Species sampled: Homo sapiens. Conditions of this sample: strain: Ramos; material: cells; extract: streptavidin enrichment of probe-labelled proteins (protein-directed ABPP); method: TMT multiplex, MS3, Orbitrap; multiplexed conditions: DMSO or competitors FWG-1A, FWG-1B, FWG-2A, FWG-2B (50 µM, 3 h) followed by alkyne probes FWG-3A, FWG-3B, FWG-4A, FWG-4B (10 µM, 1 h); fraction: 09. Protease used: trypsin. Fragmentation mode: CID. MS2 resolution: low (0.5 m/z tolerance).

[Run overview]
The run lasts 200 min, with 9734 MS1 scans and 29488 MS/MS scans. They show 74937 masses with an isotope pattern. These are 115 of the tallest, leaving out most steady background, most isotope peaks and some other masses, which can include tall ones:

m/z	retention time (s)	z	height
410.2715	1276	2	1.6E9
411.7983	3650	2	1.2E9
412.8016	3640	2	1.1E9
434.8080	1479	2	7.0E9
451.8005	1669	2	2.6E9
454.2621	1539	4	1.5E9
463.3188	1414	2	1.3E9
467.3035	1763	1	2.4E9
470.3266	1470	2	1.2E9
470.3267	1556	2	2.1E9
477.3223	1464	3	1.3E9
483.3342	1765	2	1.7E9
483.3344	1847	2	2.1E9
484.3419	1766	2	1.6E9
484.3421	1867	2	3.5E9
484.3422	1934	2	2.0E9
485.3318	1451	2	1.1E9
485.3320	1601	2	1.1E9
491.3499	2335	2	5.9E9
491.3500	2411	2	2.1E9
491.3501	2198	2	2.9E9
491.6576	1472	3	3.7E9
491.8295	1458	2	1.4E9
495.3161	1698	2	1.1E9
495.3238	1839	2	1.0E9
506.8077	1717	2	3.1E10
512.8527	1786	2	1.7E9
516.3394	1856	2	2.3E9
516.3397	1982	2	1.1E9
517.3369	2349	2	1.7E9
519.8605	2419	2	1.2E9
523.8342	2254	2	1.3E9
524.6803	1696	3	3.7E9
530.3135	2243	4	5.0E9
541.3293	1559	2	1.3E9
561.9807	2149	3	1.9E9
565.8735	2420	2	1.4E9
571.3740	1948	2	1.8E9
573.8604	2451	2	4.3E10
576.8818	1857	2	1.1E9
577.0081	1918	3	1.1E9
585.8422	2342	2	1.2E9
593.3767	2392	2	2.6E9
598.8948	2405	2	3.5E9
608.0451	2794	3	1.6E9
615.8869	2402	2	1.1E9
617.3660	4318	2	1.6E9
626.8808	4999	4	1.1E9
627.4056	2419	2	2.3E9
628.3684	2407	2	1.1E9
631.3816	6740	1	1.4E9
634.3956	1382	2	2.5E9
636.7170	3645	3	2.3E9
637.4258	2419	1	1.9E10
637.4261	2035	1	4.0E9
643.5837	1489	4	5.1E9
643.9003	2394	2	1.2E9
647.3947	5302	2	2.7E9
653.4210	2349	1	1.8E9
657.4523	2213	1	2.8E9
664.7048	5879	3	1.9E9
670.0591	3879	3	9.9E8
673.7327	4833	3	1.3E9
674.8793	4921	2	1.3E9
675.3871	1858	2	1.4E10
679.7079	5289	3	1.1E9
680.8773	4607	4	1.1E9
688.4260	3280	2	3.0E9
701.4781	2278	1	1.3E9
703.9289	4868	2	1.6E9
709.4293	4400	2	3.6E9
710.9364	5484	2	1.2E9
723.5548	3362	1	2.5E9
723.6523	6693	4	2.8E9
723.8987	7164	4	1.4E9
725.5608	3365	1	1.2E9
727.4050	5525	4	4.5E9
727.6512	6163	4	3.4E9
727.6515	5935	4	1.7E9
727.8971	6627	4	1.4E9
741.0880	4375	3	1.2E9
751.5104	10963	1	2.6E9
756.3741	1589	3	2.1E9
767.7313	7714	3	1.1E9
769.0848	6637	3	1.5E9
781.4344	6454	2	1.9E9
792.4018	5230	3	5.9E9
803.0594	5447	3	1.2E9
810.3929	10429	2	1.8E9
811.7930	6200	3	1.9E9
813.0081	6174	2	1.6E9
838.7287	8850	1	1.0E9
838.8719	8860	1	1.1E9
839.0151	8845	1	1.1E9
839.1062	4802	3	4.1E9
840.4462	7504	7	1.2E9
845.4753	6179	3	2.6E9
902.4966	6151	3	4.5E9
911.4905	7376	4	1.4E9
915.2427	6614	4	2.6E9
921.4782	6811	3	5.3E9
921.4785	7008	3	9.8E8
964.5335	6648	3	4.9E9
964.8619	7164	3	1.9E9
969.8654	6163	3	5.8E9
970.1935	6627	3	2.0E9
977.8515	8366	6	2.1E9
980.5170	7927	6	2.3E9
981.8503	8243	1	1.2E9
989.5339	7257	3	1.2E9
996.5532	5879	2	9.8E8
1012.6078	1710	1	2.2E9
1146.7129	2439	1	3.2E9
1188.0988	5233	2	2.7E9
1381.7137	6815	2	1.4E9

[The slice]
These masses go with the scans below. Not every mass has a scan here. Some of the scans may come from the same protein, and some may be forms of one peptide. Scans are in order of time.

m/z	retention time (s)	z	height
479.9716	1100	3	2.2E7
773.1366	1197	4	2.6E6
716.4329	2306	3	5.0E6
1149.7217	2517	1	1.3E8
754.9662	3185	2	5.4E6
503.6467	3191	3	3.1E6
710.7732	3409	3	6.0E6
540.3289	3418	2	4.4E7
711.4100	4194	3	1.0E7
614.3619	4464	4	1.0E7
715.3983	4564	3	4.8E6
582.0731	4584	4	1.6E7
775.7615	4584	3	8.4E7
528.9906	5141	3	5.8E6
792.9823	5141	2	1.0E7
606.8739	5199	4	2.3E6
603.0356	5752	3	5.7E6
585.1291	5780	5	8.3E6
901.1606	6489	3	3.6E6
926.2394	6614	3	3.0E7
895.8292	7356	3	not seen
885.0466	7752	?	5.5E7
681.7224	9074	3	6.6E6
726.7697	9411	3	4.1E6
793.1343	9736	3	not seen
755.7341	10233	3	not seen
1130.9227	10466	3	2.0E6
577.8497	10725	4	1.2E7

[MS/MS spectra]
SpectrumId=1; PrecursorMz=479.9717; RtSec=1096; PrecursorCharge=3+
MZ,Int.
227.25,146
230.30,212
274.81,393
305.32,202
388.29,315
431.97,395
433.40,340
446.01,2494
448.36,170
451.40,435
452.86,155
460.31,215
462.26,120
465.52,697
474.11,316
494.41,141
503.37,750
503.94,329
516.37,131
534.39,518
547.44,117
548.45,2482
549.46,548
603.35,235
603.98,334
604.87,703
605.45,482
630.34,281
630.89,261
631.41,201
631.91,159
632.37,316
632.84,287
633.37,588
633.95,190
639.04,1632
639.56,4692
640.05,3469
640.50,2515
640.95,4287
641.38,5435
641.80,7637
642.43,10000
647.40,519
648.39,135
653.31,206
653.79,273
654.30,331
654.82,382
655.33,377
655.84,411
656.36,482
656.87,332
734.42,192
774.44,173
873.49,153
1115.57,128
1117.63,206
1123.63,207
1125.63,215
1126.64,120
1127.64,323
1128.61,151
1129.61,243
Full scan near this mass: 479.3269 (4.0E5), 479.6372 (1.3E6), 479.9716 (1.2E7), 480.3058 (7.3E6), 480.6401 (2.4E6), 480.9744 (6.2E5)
Interpreted peaks: y1 = 451.40 | y2 = 548.45 | y2++ = 274.81 | y6++ = 503.37 | b2 = 534.39 | b3 = 647.40 | b5++ = 446.01 | b3-NH3 = 630.34 | y2 13C = 549.46 | b3 13C = 648.39
ID: (+304.21)-QTISRPK(+304.21) (prob. 0.90)
Protein: Immunoglobulin heavy constant mu (IGHM, P01871) (or a close relative)

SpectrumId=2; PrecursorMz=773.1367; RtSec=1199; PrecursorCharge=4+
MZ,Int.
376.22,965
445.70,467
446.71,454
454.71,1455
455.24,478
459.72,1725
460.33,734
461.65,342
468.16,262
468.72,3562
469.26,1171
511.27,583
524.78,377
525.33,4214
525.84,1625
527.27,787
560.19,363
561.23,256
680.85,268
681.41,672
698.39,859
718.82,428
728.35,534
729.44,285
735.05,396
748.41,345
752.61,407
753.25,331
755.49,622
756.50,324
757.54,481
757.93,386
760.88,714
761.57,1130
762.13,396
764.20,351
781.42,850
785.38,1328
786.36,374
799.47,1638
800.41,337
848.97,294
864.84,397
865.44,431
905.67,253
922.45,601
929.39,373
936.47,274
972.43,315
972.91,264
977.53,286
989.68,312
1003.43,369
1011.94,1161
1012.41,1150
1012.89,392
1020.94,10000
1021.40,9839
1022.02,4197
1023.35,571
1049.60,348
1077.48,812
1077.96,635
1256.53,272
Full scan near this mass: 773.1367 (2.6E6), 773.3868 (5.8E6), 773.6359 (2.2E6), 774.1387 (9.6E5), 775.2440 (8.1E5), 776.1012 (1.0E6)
Interpreted peaks: y5 = 527.27 | y8 = 728.35 | y9 = 785.38 | y10 = 922.45 | y20++ = 864.84 | y24++ = 1020.94 | b1 = 376.22 | b4 = 698.39 | b5 = 799.47 | b6 = 936.47 | b6++ = 468.72 | b7 = 1049.60 | b7++ = 525.33 | y24-H2O++ = 1011.94 | b2-H2O = 455.24 | b5-H2O = 781.42 | b6-H2O++ = 459.72 | y25++ or y12-NH3 = 1077.48 | y8 13C = 729.44 | y9 13C = 786.36 | b5 13C = 800.41
ID: (+304.21)-APPQTHLPSGASSGTGSASATHGGGSPPGTR (prob. 0.90)
Protein: Large proline-rich protein BAG6 (BAG6, P46379)

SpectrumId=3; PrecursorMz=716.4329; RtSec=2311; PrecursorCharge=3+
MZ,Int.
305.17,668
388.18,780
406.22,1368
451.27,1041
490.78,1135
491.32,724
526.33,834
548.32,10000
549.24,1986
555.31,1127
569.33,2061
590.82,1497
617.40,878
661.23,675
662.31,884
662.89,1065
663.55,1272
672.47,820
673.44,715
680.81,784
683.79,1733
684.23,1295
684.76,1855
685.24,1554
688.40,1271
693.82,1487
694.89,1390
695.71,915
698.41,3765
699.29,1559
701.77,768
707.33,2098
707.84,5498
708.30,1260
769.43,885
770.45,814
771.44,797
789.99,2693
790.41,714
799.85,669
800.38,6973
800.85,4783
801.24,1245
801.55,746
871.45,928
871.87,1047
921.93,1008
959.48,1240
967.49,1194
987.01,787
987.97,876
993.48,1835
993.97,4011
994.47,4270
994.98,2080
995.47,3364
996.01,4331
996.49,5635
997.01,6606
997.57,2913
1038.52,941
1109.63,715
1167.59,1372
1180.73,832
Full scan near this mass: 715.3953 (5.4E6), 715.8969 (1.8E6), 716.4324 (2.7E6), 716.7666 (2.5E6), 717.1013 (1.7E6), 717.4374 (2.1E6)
Interpreted peaks: y1 = 451.27 | y2 = 548.32 | y4 = 1109.63 | y5 = 1180.73 | y5++ = 590.82 | y9++ = 789.99 | y10++ = 871.87 | b1 = 406.22 | b2 = 569.33 | b6 = 967.49 | b7 = 1038.52 | b8 = 1167.59 | b9++ = 800.38 | y2 13C = 549.24
ID: (+304.21)-TYPTTVAEK(+304.21)PK(+304.21) (prob. 0.99)
Protein: Tyrosine-protein phosphatase non-receptor type 22 (PTPN22, Q9Y2R2)

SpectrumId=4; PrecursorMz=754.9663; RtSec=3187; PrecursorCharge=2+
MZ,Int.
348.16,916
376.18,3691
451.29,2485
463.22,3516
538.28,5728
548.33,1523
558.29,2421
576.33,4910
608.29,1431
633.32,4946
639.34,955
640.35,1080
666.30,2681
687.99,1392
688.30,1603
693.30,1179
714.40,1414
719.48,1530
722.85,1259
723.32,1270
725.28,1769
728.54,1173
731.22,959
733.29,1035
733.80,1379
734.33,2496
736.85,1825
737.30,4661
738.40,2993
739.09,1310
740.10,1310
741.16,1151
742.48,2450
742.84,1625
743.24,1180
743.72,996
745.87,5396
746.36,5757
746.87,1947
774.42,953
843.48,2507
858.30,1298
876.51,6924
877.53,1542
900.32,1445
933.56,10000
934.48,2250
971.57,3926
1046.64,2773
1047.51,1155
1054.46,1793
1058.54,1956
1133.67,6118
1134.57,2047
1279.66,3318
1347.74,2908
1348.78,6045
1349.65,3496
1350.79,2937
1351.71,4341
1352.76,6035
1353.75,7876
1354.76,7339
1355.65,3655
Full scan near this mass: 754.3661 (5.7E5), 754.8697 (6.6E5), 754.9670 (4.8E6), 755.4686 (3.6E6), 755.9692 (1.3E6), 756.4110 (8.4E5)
Interpreted peaks: y1 = 451.29 | y2 = 538.28 | y3 = 666.30 | y5 = 876.51 | y6 = 933.56 | y7 = 1046.64 | y8 = 1133.67 | b1 = 376.18 | b2 = 463.22 | b3 = 576.33 | b4 = 633.32 | b6 = 843.48 | b7 = 971.57 | b8 = 1058.54 | b3-H2O = 558.29 | a1 = 348.16 | a3 = 548.33 | p-H2O++ = 745.87 | y5 13C = 877.53 | y6 13C = 934.48 | y7 13C = 1047.51 | y8 13C = 1134.57
ID: (+304.21)-ASLGPLQSK(+304.21) (prob. 0.99)
Protein: Zinc finger protein 280C (ZNF280C, Q8ND82)

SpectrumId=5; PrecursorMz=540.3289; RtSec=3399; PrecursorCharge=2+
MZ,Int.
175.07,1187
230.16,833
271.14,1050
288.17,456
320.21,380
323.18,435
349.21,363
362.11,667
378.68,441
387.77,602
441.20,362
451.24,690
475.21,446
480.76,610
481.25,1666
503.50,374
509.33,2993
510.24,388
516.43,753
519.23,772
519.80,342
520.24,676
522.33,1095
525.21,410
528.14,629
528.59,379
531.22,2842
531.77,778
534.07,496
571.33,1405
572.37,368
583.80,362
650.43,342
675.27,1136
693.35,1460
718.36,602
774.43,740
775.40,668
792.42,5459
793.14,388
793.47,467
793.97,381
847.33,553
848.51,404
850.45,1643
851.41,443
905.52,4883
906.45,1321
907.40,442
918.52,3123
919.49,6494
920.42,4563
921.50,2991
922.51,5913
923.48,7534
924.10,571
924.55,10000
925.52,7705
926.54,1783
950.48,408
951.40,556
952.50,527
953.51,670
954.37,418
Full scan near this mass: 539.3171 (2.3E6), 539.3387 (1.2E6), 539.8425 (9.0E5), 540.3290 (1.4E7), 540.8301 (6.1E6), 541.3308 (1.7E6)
Interpreted peaks: y1 = 175.07 | y2 = 288.17 | y5 = 571.33 | y6 = 718.36 | b2 = 509.33 | b4 = 693.35 | b5 = 792.42 | b6 = 905.52 | y2-NH3 = 271.14 | b4-H2O = 675.27 | b5-H2O = 774.43 | a2 = 481.25 | p-H2O++ = 531.22 | b2 13C = 510.24 | y5 13C = 572.37 | b6 13C = 906.45
ID: (+304.21)-GFPSVLR (prob. 0.95)
Protein: Immunoglobulin heavy constant mu (IGHM, P01871) (or a close relative)

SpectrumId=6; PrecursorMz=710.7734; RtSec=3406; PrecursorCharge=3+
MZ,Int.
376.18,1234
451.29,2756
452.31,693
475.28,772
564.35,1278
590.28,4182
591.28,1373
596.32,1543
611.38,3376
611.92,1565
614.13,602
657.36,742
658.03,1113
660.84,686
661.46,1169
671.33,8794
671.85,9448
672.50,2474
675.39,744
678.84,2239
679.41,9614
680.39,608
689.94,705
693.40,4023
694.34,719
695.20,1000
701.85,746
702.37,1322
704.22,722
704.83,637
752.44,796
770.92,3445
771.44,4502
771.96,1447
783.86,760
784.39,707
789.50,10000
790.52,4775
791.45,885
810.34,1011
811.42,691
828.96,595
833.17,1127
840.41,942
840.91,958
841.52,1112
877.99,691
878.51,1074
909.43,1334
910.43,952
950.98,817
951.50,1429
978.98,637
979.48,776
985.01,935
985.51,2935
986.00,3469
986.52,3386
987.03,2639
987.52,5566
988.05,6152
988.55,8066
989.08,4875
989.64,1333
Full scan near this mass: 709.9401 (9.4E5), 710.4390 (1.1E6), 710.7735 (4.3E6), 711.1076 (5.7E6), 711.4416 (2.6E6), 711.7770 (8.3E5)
Interpreted peaks: y1 = 451.29 | y2 = 564.35 | y4 = 789.50 | y5++ = 611.38 | y6++ = 660.84 | y8++ = 770.92 | y10++ = 878.51 | b1 = 376.18 | b2 = 475.28 | b3 = 590.28 | b5 = 810.34 | b6 = 909.43 | b7++ = 671.85 | b9++ = 783.86 | b10++ = 840.91 | y3-NH3 = 675.39 | p-H2O+++ = 704.83 | y1 13C = 452.31 | b3 13C = 591.28 | y4 13C = 790.52 | b6 13C = 910.43
ID: (+304.21)-AVDGYVK(+304.21)PQIK(+304.21) (prob. 0.99)
Protein: Signal transducer and activator of transcription 5A (STAT5A, P42229) (or a close relative)

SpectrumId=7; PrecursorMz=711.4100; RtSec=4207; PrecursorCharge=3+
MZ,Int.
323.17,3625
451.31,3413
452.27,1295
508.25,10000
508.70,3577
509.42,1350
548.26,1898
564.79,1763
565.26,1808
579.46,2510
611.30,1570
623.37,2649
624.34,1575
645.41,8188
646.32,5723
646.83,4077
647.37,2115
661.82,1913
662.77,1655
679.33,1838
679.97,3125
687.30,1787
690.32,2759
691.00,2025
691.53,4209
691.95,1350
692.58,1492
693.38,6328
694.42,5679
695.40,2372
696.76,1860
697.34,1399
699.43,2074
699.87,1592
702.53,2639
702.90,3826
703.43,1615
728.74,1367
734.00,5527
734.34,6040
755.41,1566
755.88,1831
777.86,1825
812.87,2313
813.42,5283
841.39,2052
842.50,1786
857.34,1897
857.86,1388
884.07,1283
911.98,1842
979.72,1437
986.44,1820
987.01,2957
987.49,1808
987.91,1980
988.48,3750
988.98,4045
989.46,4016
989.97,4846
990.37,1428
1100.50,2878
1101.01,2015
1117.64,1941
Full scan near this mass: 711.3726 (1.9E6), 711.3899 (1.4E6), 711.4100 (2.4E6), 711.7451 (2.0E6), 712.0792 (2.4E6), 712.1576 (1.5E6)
Interpreted peaks: y1 = 451.31 | y2 = 508.25 | y3 = 623.37 | y4 = 694.42 | y7 = 1117.64 | b5++ = 646.83 | b7++ = 755.41 | b8++ = 813.42 | y5 or b9++ = 841.39 | y1 13C = 452.27 | y4 13C = 695.40
ID: (+304.21)-K(+304.21)YDIYFADGK(+304.21) (prob. 0.99)
Protein: E3 ubiquitin-protein ligase ZNF598 (ZNF598, Q86UK7)

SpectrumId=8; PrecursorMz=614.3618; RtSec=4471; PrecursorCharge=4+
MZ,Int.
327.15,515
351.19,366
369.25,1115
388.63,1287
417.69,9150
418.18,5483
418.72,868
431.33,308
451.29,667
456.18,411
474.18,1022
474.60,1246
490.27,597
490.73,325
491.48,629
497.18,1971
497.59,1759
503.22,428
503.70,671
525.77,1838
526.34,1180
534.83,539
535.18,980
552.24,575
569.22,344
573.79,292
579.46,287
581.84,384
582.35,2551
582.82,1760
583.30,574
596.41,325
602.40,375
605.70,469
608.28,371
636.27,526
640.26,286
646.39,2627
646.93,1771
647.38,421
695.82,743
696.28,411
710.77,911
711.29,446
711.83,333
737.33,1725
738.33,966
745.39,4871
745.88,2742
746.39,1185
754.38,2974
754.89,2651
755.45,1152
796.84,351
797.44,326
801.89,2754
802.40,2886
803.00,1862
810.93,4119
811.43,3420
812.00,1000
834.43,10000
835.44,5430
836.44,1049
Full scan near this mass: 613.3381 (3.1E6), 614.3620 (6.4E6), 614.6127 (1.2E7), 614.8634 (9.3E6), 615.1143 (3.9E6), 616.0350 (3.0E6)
Interpreted peaks: y4 = 456.18 | y5 = 569.22 | y6 = 640.26 | y7 = 737.33 | y8 = 834.43 | y8++ = 417.69 | y9++ = 474.60 | b4++ = 525.77 | b8++ = 754.38 | b9++ = 810.93 | b8-H2O++ = 745.39 | b1++ or y7++ = 369.25 | y11++ or b5++ = 582.35 | y12++ or b6++ = 646.39 | y8 13C = 835.44
ID: (+304.21)-K(+304.21)LEALQESLPPALHGSR (prob. 0.99)
Protein: Nuclear prelamin A recognition factor (NARF, Q9UHQ1)

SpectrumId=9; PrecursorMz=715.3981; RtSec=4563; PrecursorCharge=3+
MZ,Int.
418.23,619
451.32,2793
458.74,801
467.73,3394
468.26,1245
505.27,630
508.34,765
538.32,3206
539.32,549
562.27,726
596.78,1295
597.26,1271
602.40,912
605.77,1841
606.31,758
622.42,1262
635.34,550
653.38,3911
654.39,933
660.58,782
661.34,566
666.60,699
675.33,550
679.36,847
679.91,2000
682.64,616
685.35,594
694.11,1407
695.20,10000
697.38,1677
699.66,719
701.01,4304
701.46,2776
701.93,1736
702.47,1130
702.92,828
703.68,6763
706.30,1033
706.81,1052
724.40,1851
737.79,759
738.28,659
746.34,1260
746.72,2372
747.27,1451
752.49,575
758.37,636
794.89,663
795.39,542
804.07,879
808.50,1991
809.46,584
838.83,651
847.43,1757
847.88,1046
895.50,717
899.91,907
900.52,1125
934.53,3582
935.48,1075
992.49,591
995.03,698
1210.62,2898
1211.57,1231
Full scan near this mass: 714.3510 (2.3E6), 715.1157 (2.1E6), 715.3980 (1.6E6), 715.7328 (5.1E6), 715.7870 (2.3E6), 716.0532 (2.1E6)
Interpreted peaks: y1 = 451.32 | y2 = 538.32 | y3 = 653.38 | y4 = 724.40 | y6 = 934.53 | y6++ = 467.73 | b1 = 418.23 | b4 = 808.50 | b5 = 895.50 | b8++ = 562.27 | b9 = 1210.62 | b9++ = 605.77 | b12++ = 746.72 | b13++ = 804.07 | b14++ = 847.43 | y3-H2O = 635.34 | b13-H2O++ = 794.89 | y9++ or b9-H2O++ = 596.78 | y2 13C = 539.32 | b4 13C = 809.46 | b9 13C = 1211.57
ID: (+304.21)-IYNISGNGSPLADSK(+304.21) (prob. 0.99)
Protein: Borealin (CDCA8, Q53HL2)

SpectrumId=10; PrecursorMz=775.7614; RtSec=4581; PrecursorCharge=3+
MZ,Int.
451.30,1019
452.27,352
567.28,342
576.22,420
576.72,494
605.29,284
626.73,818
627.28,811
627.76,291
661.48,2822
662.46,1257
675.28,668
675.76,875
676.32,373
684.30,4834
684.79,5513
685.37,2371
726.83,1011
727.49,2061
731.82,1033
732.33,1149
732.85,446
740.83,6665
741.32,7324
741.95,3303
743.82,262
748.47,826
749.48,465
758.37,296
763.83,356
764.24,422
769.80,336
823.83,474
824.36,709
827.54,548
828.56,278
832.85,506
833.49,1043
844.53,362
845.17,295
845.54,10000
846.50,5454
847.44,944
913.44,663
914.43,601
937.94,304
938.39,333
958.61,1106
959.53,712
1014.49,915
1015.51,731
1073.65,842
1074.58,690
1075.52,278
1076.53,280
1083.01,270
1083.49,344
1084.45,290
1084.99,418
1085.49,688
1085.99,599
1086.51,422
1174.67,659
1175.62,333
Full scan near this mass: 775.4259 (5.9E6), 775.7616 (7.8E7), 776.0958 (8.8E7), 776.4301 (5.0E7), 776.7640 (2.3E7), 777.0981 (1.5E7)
Interpreted peaks: y1 = 451.30 | y3 = 661.48 | y4 = 748.47 | y5 = 845.54 | y6 = 958.61 | y7 = 1073.65 | y8 = 1174.67 | b5 = 913.44 | b6 = 1014.49 | b8++ = 626.73 | b9++ = 684.79 | b10++ = 741.32 | y5-H2O = 827.54 | b10-H2O++ = 731.82 | y3 13C = 662.46 | y4 13C = 749.48 | y5 13C = 846.50 | y6 13C = 959.53 | b6 13C = 1015.51 | y7 13C = 1074.58 | y8 13C = 1175.62
ID: (+304.21)-FTC(+57.02)TVTHTDLPSPLK(+304.21) (prob. 0.99)
Protein: Immunoglobulin heavy constant mu (IGHM, P01871) (or a close relative)

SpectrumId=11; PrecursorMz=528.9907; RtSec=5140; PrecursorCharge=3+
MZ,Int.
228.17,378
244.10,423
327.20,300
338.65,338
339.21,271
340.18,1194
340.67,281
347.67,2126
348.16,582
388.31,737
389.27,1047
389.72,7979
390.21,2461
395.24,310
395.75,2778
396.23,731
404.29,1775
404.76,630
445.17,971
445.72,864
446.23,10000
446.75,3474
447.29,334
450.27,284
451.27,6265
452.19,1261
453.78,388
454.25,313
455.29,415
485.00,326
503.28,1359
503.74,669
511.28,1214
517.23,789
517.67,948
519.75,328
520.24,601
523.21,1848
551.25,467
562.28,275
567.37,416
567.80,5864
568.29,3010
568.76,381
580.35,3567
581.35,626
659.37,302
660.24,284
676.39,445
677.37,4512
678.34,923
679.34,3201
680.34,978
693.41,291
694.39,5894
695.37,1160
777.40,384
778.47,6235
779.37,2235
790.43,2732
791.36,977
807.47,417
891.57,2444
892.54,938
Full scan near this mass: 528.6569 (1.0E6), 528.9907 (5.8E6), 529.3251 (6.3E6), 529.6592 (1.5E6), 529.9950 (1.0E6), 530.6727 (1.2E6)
Interpreted peaks: y1 = 451.27 | y2 = 580.35 | y3 = 694.39 | y3++ = 347.67 | y4 = 807.47 | y5++ = 453.78 | y6++ = 517.67 | b2 = 551.25 | b3 = 679.34 | b3++ = 340.18 | b4 = 778.47 | b4++ = 389.72 | b5 = 891.57 | b5++ = 446.23 | b6++ = 503.28 | b7++ = 567.80 | y3-H2O = 676.39 | y3-NH3 = 677.37 | y4-NH3 = 790.43 | b1 or y4++ = 404.29 | y1 13C = 452.19 | y2 13C = 581.35 | y3-NH3 13C = 678.34 | b3 13C = 680.34 | y3 13C = 695.37 | b4 13C = 779.37 | y4-NH3 13C = 791.36 | b5 13C = 892.54
ID: (+304.21)-VFQVLNEK(+304.21) (prob. 0.99)
Protein: Dual specificity protein kinase TTK (TTK, P33981)

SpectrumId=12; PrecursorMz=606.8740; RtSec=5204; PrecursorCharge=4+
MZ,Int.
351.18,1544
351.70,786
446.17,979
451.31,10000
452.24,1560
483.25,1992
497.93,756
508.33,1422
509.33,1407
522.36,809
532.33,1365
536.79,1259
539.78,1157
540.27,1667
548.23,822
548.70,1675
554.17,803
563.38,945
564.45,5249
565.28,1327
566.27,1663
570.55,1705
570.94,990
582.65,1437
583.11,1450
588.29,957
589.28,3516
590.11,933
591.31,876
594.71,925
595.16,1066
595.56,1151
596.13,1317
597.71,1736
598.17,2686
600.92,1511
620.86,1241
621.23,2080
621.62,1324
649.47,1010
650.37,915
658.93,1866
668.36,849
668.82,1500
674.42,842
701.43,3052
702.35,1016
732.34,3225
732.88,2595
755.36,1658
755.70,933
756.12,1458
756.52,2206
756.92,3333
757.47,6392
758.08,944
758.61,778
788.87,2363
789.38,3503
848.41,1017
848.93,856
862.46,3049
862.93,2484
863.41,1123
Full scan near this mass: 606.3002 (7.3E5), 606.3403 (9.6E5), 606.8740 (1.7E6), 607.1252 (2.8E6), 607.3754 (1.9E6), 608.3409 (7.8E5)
Interpreted peaks: y1 = 451.31 | y2 = 564.45 | y3 = 701.43 | y3++ = 351.70 | y4 = 848.41 | b6++ = 668.36 | b7++ = 732.34 | b8++ = 789.38 | b9++ = 862.46 | y1 13C = 452.24 | y2 13C = 565.28 | y3 13C = 702.35
ID: (+304.21)-VK(+304.21)EIQEQLFHIK(+304.21) (prob. 0.99)
Protein: Protein associated with UVRAG as autophagy enhancer (RUBCNL, Q9H714)

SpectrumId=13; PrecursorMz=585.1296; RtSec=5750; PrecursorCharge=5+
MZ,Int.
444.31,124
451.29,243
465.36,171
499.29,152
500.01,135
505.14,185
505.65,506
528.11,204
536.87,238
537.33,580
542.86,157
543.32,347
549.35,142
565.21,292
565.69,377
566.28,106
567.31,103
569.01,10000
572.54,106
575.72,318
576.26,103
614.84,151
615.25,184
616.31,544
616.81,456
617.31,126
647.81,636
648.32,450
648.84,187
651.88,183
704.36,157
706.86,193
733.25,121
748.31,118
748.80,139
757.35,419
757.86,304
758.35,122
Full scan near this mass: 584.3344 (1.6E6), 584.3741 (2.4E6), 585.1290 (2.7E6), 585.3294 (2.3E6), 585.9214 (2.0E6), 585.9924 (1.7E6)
Interpreted peaks: none made
ID: no peptide assigned

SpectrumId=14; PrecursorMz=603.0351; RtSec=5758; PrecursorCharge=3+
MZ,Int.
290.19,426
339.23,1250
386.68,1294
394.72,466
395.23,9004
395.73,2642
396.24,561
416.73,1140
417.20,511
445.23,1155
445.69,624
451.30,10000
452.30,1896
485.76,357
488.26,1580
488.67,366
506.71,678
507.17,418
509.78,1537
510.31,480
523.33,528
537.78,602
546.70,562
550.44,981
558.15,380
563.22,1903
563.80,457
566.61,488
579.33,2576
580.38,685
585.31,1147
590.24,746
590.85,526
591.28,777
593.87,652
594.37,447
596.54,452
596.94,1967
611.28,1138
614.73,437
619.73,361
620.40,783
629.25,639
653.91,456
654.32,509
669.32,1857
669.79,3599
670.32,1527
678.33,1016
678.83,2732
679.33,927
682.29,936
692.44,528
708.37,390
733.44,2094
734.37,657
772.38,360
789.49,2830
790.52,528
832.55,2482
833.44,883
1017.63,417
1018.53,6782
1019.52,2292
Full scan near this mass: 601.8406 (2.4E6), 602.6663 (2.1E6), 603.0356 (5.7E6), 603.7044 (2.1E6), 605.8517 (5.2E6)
Interpreted peaks: y1 = 451.30 | y2 = 579.33 | y2++ = 290.19 | y3 = 692.44 | y4 = 789.49 | y4++ = 395.23 | y6++ = 488.26 | y7++ = 537.78 | y8++ = 594.37 | b2 = 523.33 | b3 = 620.40 | b4 = 733.44 | b5 = 832.55 | b5++ = 416.73 | b6++ = 445.23 | b7 = 1018.53 | b7++ = 509.78 | b10++ = 678.83 | y8-H2O++ = 585.31 | b10-H2O++ = 669.79 | y1 13C = 452.30 | y2 13C = 580.38 | b4 13C = 734.37 | y4 13C = 790.52 | b5 13C = 833.44 | b7 13C = 1019.52
ID: (+304.21)-AFPIVGEPLQK(+304.21) (prob. 0.99)
Protein: Tyrosine-protein phosphatase non-receptor type 22 (PTPN22, Q9Y2R2)

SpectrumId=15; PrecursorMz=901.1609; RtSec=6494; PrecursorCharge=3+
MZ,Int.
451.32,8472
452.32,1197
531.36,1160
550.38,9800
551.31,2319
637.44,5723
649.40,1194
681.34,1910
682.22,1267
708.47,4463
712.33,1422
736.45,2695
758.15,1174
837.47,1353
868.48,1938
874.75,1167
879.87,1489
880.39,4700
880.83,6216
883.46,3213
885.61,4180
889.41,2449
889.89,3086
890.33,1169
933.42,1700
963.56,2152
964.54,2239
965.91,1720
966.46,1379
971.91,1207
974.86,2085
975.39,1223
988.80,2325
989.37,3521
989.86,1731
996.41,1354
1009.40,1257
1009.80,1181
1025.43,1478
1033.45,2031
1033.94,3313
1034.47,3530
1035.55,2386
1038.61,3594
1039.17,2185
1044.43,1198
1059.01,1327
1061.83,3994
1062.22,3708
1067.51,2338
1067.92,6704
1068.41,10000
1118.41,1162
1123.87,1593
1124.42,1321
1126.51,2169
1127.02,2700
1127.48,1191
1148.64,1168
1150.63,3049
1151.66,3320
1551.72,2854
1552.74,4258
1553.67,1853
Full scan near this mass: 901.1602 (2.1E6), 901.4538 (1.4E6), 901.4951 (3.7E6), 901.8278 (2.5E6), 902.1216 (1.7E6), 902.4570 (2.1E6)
Interpreted peaks: y1 = 451.32 | y2 = 550.38 | y3 = 649.40 | y4 = 736.45 | y5 = 837.47 | y8 = 1150.63 | b2 = 531.36 | b6 = 963.56 | b7 = 1034.47 | b8 = 1148.64 | b10++ = 712.33 | b11 = 1551.72 | b14++ = 933.42 | b18++ = 1126.51 | b17-H2O++ = 1067.51 | y1 13C = 452.32 | y2 13C = 551.31
ID: (+304.21)-LIDFGIANQM(+15.99)QPDTTSVVK(+304.21) (prob. 0.99)
Protein: Dual specificity protein kinase TTK (TTK, P33981)

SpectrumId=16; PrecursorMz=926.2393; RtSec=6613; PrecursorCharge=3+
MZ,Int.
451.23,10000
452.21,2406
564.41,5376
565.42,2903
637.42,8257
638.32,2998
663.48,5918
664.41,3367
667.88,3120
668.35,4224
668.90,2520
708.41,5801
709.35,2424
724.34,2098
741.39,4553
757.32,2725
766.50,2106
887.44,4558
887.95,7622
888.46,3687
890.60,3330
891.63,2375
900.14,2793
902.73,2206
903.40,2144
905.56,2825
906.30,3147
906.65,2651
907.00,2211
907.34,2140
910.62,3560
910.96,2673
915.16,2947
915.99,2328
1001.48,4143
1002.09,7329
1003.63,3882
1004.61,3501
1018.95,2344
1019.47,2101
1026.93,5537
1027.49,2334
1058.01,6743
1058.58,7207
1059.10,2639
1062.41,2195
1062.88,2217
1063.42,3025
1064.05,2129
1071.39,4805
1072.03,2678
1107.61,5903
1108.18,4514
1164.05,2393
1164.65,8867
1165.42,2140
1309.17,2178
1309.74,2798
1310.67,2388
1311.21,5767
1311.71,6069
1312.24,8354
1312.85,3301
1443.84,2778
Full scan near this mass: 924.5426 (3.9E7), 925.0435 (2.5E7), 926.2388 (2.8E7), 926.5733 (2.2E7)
Interpreted peaks: y1 = 451.23 | y2 = 564.41 | y3 = 663.48 | y5 = 890.60 | y6 = 1003.63 | b6++ = 667.88 | b10++ = 887.95 | b12++ = 1001.48 | b13++ = 1058.01 | b14++ = 1107.61 | b15++ = 1164.05 | y1 13C = 452.21 | y3 13C = 664.41 | y5 13C = 891.63
ID: (+304.21)-LQLNEK(+304.21)PVQDLNIVLK(+304.21) (prob. 0.80)
Protein: Pseudouridylate synthase RPUSD2 (RPUSD2, Q8IZ73), if the peptide is right

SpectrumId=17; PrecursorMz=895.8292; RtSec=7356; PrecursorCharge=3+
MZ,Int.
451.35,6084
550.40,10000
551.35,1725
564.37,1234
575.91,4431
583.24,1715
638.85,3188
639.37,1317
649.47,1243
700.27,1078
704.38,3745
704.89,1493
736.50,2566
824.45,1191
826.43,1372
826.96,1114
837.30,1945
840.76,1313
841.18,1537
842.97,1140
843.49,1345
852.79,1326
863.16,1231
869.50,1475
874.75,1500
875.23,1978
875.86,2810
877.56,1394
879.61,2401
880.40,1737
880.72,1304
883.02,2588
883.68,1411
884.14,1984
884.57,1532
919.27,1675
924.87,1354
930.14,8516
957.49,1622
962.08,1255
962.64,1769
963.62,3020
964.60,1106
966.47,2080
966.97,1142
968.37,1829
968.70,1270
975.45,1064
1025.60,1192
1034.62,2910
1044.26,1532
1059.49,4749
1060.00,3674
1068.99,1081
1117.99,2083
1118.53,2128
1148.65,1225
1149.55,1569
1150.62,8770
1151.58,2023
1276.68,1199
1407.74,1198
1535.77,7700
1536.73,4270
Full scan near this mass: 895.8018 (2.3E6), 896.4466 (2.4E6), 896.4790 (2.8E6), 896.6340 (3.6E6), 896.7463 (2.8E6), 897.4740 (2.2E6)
Against scan 15, the neutral mass is about 16.00 Da lighter. The peaks in common include scan 15's b6, b7, b8, y1, y2, y3, y4 and y8. Moved by the same mass, divided by the ion's charge: scan 15's b10++ to 704.38, b11 to 1535.77.
Interpreted peaks: y1 = 451.35 | y2 = 550.40 | y3 = 649.47 | y4 = 736.50 | y8 = 1150.62 | y8++ = 575.91 | y12++ = 826.43 | b6 = 963.62 | b7 = 1034.62 | b8 = 1148.65 | b9 = 1276.68 | b9++ = 638.85 | b10 = 1407.74 | b10++ = 704.38 | b11 = 1535.77 | b13++ = 874.75 | b15++ = 975.45 | b18++ = 1117.99 | b15-H2O++ = 966.47 | b17-H2O++ = 1059.49 | y2 13C = 551.35 | b6 13C = 964.60 | y8 13C = 1151.58 | b11 13C = 1536.73
ID: (+304.21)-LIDFGIANQMQPDTTSVVK(+304.21) (prob. 0.99)
Protein: Dual specificity protein kinase TTK (TTK, P33981)

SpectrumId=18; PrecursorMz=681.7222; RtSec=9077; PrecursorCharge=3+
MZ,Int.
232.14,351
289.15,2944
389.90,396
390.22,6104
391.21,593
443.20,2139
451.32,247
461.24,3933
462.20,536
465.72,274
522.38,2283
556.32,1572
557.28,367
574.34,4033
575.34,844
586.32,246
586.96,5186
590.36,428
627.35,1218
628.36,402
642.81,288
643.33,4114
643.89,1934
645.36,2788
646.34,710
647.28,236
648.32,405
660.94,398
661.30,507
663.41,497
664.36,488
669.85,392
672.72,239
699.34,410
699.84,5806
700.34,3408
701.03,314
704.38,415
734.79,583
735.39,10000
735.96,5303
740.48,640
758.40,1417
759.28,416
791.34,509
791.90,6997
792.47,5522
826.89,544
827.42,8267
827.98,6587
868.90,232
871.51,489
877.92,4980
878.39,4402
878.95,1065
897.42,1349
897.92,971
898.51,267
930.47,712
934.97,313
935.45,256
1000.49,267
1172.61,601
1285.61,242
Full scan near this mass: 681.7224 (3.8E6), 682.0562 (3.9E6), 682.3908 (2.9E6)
Interpreted peaks: y2 = 232.14 | y3 = 289.15 | y4 = 390.22 | y5 = 461.24 | y6 = 574.34 | y7 = 645.36 | y8 = 758.40 | y9 = 871.51 | y10 = 1000.49 | b2 = 590.36 | b4 = 704.38 | b6 = 930.47 | b7++ = 522.38 | b8 = 1172.61 | b8++ = 586.96 | b9 = 1285.61 | b9++ = 643.33 | b10++ = 699.84 | b11++ = 735.39 | b12++ = 791.90 | b13++ = 827.42 | b14++ = 877.92 | b16++ = 934.97 | y5-H2O = 443.20 | y6-H2O = 556.32 | y7-H2O = 627.35 | y8-H2O = 740.48 | b15-H2O++ = 897.42 | y4 13C = 391.21 | y5 13C = 462.20 | y6 13C = 575.34 | y7 13C = 646.34 | y8 13C = 759.28
ID: (+304.21)-WVGGPEIELIAIATGGR (prob. 0.99)
Protein: T-complex protein 1 subunit epsilon (CCT5, P48643)

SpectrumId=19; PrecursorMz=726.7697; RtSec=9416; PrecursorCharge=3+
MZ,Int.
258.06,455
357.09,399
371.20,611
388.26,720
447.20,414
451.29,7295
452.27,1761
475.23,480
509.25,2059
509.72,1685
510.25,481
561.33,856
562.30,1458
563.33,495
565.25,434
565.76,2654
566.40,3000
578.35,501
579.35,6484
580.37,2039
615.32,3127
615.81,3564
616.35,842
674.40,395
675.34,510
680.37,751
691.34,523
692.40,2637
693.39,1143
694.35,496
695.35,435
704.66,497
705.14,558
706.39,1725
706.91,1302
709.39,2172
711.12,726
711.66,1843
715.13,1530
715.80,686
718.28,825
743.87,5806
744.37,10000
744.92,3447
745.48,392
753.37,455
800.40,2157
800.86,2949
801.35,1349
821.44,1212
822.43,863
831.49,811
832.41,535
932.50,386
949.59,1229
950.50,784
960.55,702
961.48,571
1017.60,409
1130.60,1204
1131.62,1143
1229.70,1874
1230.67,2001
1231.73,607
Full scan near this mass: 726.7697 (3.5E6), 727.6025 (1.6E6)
Interpreted peaks: y1 = 451.29 | y2 = 579.35 | y3 = 692.40 | y4 = 821.44 | y5 = 949.59 | y5++ = 475.23 | b4 = 718.28 | b5 = 831.49 | b6 = 960.55 | b7 = 1017.60 | b7++ = 509.25 | b8 = 1130.60 | b8++ = 565.76 | b9 = 1229.70 | b9++ = 615.81 | b11++ = 744.37 | b12++ = 800.86 | y2-H2O = 561.33 | y2-NH3 = 562.30 | y3-NH3 = 675.34 | y1 13C = 452.27 | y2-NH3 13C = 563.33 | y2 13C = 580.37 | y3 13C = 693.39 | b5 13C = 832.41 | y5 13C = 950.50
ID: (+304.21)-ATQLLEGLVQELQK(+304.21) (prob. 0.99)
Protein: Signal transducer and activator of transcription 5A (STAT5A, P42229) (or a close relative)

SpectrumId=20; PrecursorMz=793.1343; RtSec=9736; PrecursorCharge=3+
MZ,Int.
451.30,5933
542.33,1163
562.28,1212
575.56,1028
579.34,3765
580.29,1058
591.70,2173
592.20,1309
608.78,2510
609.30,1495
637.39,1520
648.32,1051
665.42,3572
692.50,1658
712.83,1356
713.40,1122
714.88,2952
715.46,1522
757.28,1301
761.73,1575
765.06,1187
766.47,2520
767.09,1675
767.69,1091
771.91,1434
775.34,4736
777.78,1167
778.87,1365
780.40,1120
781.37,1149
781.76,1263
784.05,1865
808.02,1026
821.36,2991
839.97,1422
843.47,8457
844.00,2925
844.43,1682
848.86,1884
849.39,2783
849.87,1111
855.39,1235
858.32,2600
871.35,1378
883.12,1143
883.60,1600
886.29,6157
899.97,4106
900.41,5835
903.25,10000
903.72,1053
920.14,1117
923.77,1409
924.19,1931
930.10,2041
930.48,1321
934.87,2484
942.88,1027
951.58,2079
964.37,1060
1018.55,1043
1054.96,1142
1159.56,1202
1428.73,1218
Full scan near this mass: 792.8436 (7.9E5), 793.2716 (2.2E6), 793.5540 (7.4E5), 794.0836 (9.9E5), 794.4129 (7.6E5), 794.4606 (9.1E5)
Against scan 19, this peptide measures about 199.09 Da heavier. The peaks in common include that scan's y1, y2, y3 and y4. Shifted by that mass, divided by the ion's charge: scan 19's b6 to 1159.56 (b8 here), b7++ to 608.78 (b9++ here), b8++ to 665.42 (b10++ here), b9 to 1428.73 (b11 here), b9++ to 714.88 (b11++ here).
Interpreted peaks: y1 = 451.30 | y2 = 579.34 | y3 = 692.50 | y4 = 821.36 | b8 = 1159.56 | b9++ = 608.78 | b10++ = 665.42 | b11 = 1428.73 | b11++ = 714.88 | b13++ = 843.47 | b14++ = 899.97 | b15++ = 964.37 | y2-NH3 = 562.28
ID: (+304.21)-AQATQLLEGLVQELQK(+304.21) (prob. 0.90)
Protein: Signal transducer and activator of transcription 5A (STAT5A, P42229)

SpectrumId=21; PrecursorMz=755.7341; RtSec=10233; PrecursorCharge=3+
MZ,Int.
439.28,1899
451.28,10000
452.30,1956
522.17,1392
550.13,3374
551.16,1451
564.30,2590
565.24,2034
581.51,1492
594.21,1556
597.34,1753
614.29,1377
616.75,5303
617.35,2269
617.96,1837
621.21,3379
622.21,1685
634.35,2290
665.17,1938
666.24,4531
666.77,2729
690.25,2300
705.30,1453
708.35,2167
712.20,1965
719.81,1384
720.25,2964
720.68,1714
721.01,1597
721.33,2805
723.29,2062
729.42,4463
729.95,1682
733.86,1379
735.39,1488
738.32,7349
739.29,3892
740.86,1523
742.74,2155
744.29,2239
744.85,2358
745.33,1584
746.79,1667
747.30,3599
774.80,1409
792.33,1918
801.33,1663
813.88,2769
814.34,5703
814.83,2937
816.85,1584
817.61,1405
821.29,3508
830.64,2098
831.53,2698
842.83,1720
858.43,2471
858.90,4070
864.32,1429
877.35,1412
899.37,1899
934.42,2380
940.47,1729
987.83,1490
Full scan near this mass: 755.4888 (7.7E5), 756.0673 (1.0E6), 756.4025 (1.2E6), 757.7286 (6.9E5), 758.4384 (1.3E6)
Interpreted peaks: y4 = 550.13 | y5 = 621.21 | y6 = 720.25 | y7 = 821.29 | y8 = 934.42 | b2 = 564.30 | b5 = 877.35 | b9++ = 616.75 | b10++ = 666.24 | b14++ = 858.90 | b4-NH3 = 747.30 | y4 13C = 551.16 | y5 13C = 622.21
ID: (+304.21)-QMAEIAVNAVLTVADMER (prob. 0.85)
Protein: T-complex protein 1 subunit epsilon (CCT5, P48643)

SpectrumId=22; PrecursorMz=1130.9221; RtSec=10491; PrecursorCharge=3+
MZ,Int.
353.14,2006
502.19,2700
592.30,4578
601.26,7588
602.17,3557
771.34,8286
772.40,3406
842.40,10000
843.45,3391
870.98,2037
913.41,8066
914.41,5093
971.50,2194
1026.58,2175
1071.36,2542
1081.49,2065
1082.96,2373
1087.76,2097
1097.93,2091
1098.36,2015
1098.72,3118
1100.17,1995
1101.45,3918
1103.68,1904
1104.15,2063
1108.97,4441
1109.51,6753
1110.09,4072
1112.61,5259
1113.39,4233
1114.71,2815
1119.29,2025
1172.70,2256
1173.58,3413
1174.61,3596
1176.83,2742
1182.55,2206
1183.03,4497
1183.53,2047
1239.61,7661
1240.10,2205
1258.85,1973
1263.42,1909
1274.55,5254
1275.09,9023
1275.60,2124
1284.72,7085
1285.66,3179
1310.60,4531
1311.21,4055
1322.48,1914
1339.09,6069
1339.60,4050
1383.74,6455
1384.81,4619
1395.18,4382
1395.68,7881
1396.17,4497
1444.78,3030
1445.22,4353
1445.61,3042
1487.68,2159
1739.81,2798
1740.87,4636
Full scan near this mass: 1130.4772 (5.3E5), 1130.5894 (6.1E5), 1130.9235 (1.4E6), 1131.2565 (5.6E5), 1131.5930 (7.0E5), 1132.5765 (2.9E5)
Interpreted peaks: y4 = 502.19 | y5 = 601.26 | y7 = 771.34 | y8 = 842.40 | y9 = 913.41 | y10 = 1026.58 | y11 = 1173.58 | y14 = 1487.68 | y24++ = 1322.48 | b3 = 592.30 | b10 = 1284.72 | b11 = 1383.74 | b14 = 1739.81 | b14++ = 870.98 | b18++ = 1109.51 | b19++ = 1183.03 | b20++ = 1239.61 | b21++ = 1275.09 | b22++ = 1310.60 | b23++ = 1339.09 | b24++ = 1395.68 | b25++ = 1445.22 | b18-H2O++ = 1100.17 | y5 13C = 602.17 | y7 13C = 772.40 | y8 13C = 843.45 | y9 13C = 914.41 | b10 13C = 1285.66 | b11 13C = 1384.81
ID: (+304.21)-ASEPGLAQLLVDQIYENAM(+15.99)IAAGLVDDPR isolated at M+1 (prob. 0.50) / (+304.21)-ASEPGLAQ(+0.98)LLVDQIYENAM(+15.99)IAAGLVDDPR (prob. 0.45)
The extra dalton could be deamidation or an isotope peak.
Protein: Heat shock protein 75 kDa, mitochondrial (TRAP1, Q12931)

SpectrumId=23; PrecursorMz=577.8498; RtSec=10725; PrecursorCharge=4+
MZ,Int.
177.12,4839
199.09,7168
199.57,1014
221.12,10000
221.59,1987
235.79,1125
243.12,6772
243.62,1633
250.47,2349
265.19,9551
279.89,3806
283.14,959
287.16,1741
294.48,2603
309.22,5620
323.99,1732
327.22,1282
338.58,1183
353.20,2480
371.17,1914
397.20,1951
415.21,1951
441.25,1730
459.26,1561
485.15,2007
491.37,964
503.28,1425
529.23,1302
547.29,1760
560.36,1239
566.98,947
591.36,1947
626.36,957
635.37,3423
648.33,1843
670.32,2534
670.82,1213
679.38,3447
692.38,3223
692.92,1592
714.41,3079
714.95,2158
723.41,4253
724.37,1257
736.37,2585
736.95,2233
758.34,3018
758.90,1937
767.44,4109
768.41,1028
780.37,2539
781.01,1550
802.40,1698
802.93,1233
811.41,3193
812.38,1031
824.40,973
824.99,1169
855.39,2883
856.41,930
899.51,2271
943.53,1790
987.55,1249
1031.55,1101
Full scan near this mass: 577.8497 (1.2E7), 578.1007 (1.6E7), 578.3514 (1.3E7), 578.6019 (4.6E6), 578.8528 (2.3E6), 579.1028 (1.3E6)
Interpreted peaks: y7++ = 670.32 | y9++ = 802.40 | b8++ = 758.90 | b7-H2O++ = 692.38
ID: (+304.21)-IVTSTYK(+304.21)DGK(+304.21)GAR (prob. 0.80)
Protein: Cathepsin Z (CTSZ, Q9UBR2), if the peptide is right

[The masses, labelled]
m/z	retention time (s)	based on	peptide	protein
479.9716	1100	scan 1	(+304.21)-QTISRPK(+304.21)	IGHM (or a close relative)
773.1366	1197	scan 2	(+304.21)-APPQTHLPSGASSGTGSASATHGGGSPPGTR	BAG6
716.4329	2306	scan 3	(+304.21)-TYPTTVAEK(+304.21)PK(+304.21)	PTPN22
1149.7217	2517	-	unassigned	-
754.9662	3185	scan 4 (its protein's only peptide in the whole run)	(+304.21)-ASLGPLQSK(+304.21)	ZNF280C (rests on one peptide)
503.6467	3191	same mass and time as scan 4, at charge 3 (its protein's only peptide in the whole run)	(+304.21)-ASLGPLQSK(+304.21)	ZNF280C (rests on one peptide)
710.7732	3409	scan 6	(+304.21)-AVDGYVK(+304.21)PQIK(+304.21)	STAT5A (or a close relative)
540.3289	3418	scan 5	(+304.21)-GFPSVLR	IGHM (or a close relative)
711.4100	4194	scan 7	(+304.21)-K(+304.21)YDIYFADGK(+304.21)	ZNF598
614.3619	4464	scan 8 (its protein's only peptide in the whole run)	(+304.21)-K(+304.21)LEALQESLPPALHGSR	NARF (rests on one peptide)
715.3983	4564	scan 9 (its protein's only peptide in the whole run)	(+304.21)-IYNISGNGSPLADSK(+304.21)	CDCA8 (rests on one peptide)
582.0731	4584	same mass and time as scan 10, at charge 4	(+304.21)-FTC(+57.02)TVTHTDLPSPLK(+304.21)	IGHM (or a close relative)
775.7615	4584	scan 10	(+304.21)-FTC(+57.02)TVTHTDLPSPLK(+304.21)	IGHM (or a close relative)
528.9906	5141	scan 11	(+304.21)-VFQVLNEK(+304.21)	TTK
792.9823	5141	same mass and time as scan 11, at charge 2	(+304.21)-VFQVLNEK(+304.21)	TTK
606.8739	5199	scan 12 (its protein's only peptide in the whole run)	(+304.21)-VK(+304.21)EIQEQLFHIK(+304.21)	RUBCNL (rests on one peptide)
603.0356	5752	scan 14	(+304.21)-AFPIVGEPLQK(+304.21)	PTPN22
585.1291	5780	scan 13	unassigned	-
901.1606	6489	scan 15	(+304.21)-LIDFGIANQM(+15.99)QPDTTSVVK(+304.21)	TTK
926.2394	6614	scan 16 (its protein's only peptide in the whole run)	(+304.21)-LQLNEK(+304.21)PVQDLNIVLK(+304.21) (uncertain)	RPUSD2, if the peptide is right (rests on one peptide)
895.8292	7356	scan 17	(+304.21)-LIDFGIANQMQPDTTSVVK(+304.21)	TTK
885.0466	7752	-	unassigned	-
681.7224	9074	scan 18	(+304.21)-WVGGPEIELIAIATGGR	CCT5
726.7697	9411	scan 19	(+304.21)-ATQLLEGLVQELQK(+304.21)	STAT5A (or a close relative)
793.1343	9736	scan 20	(+304.21)-AQATQLLEGLVQELQK(+304.21)	STAT5A
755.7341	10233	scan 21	(+304.21)-QMAEIAVNAVLTVADMER	CCT5
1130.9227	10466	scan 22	(+304.21)-ASEPGLAQLLVDQIYENAM(+15.99)IAAGLVDDPR isolated at M+1 (uncertain)	TRAP1
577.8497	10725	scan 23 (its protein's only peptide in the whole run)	(+304.21)-IVTSTYK(+304.21)DGK(+304.21)GAR (uncertain)	CTSZ, if the peptide is right (rests on one peptide)

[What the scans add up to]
- Scans 1, 5 and 10: 3 peptides of Immunoglobulin heavy constant mu (IGHM, P01871). These scans cover residues 55-61 and 301-322 of its 474 residues. Each could also come from a close relative.
- Scans 3 and 14: 2 peptides of Tyrosine-protein phosphatase non-receptor type 22 (PTPN22, Q9Y2R2). These scans cover residues 43-53 and 401-411 of its 807 residues.
- Scans 6, 19 and 20: 3 peptides of Signal transducer and activator of transcription 5A (STAT5A, P42229). These scans cover residues 55-70 and 690-700 of its 794 residues. 2 of the peptides could also come from a close relative.
- Scans 11, 15 and 17: 2 peptides of Dual specificity protein kinase TTK (TTK, P33981). These scans cover residues 539-546 and 662-680 of its 857 residues.
- Scans 18 and 21: 2 peptides of T-complex protein 1 subunit epsilon (CCT5, P48643). These scans cover residues 184-201 and 324-340 of its 541 residues.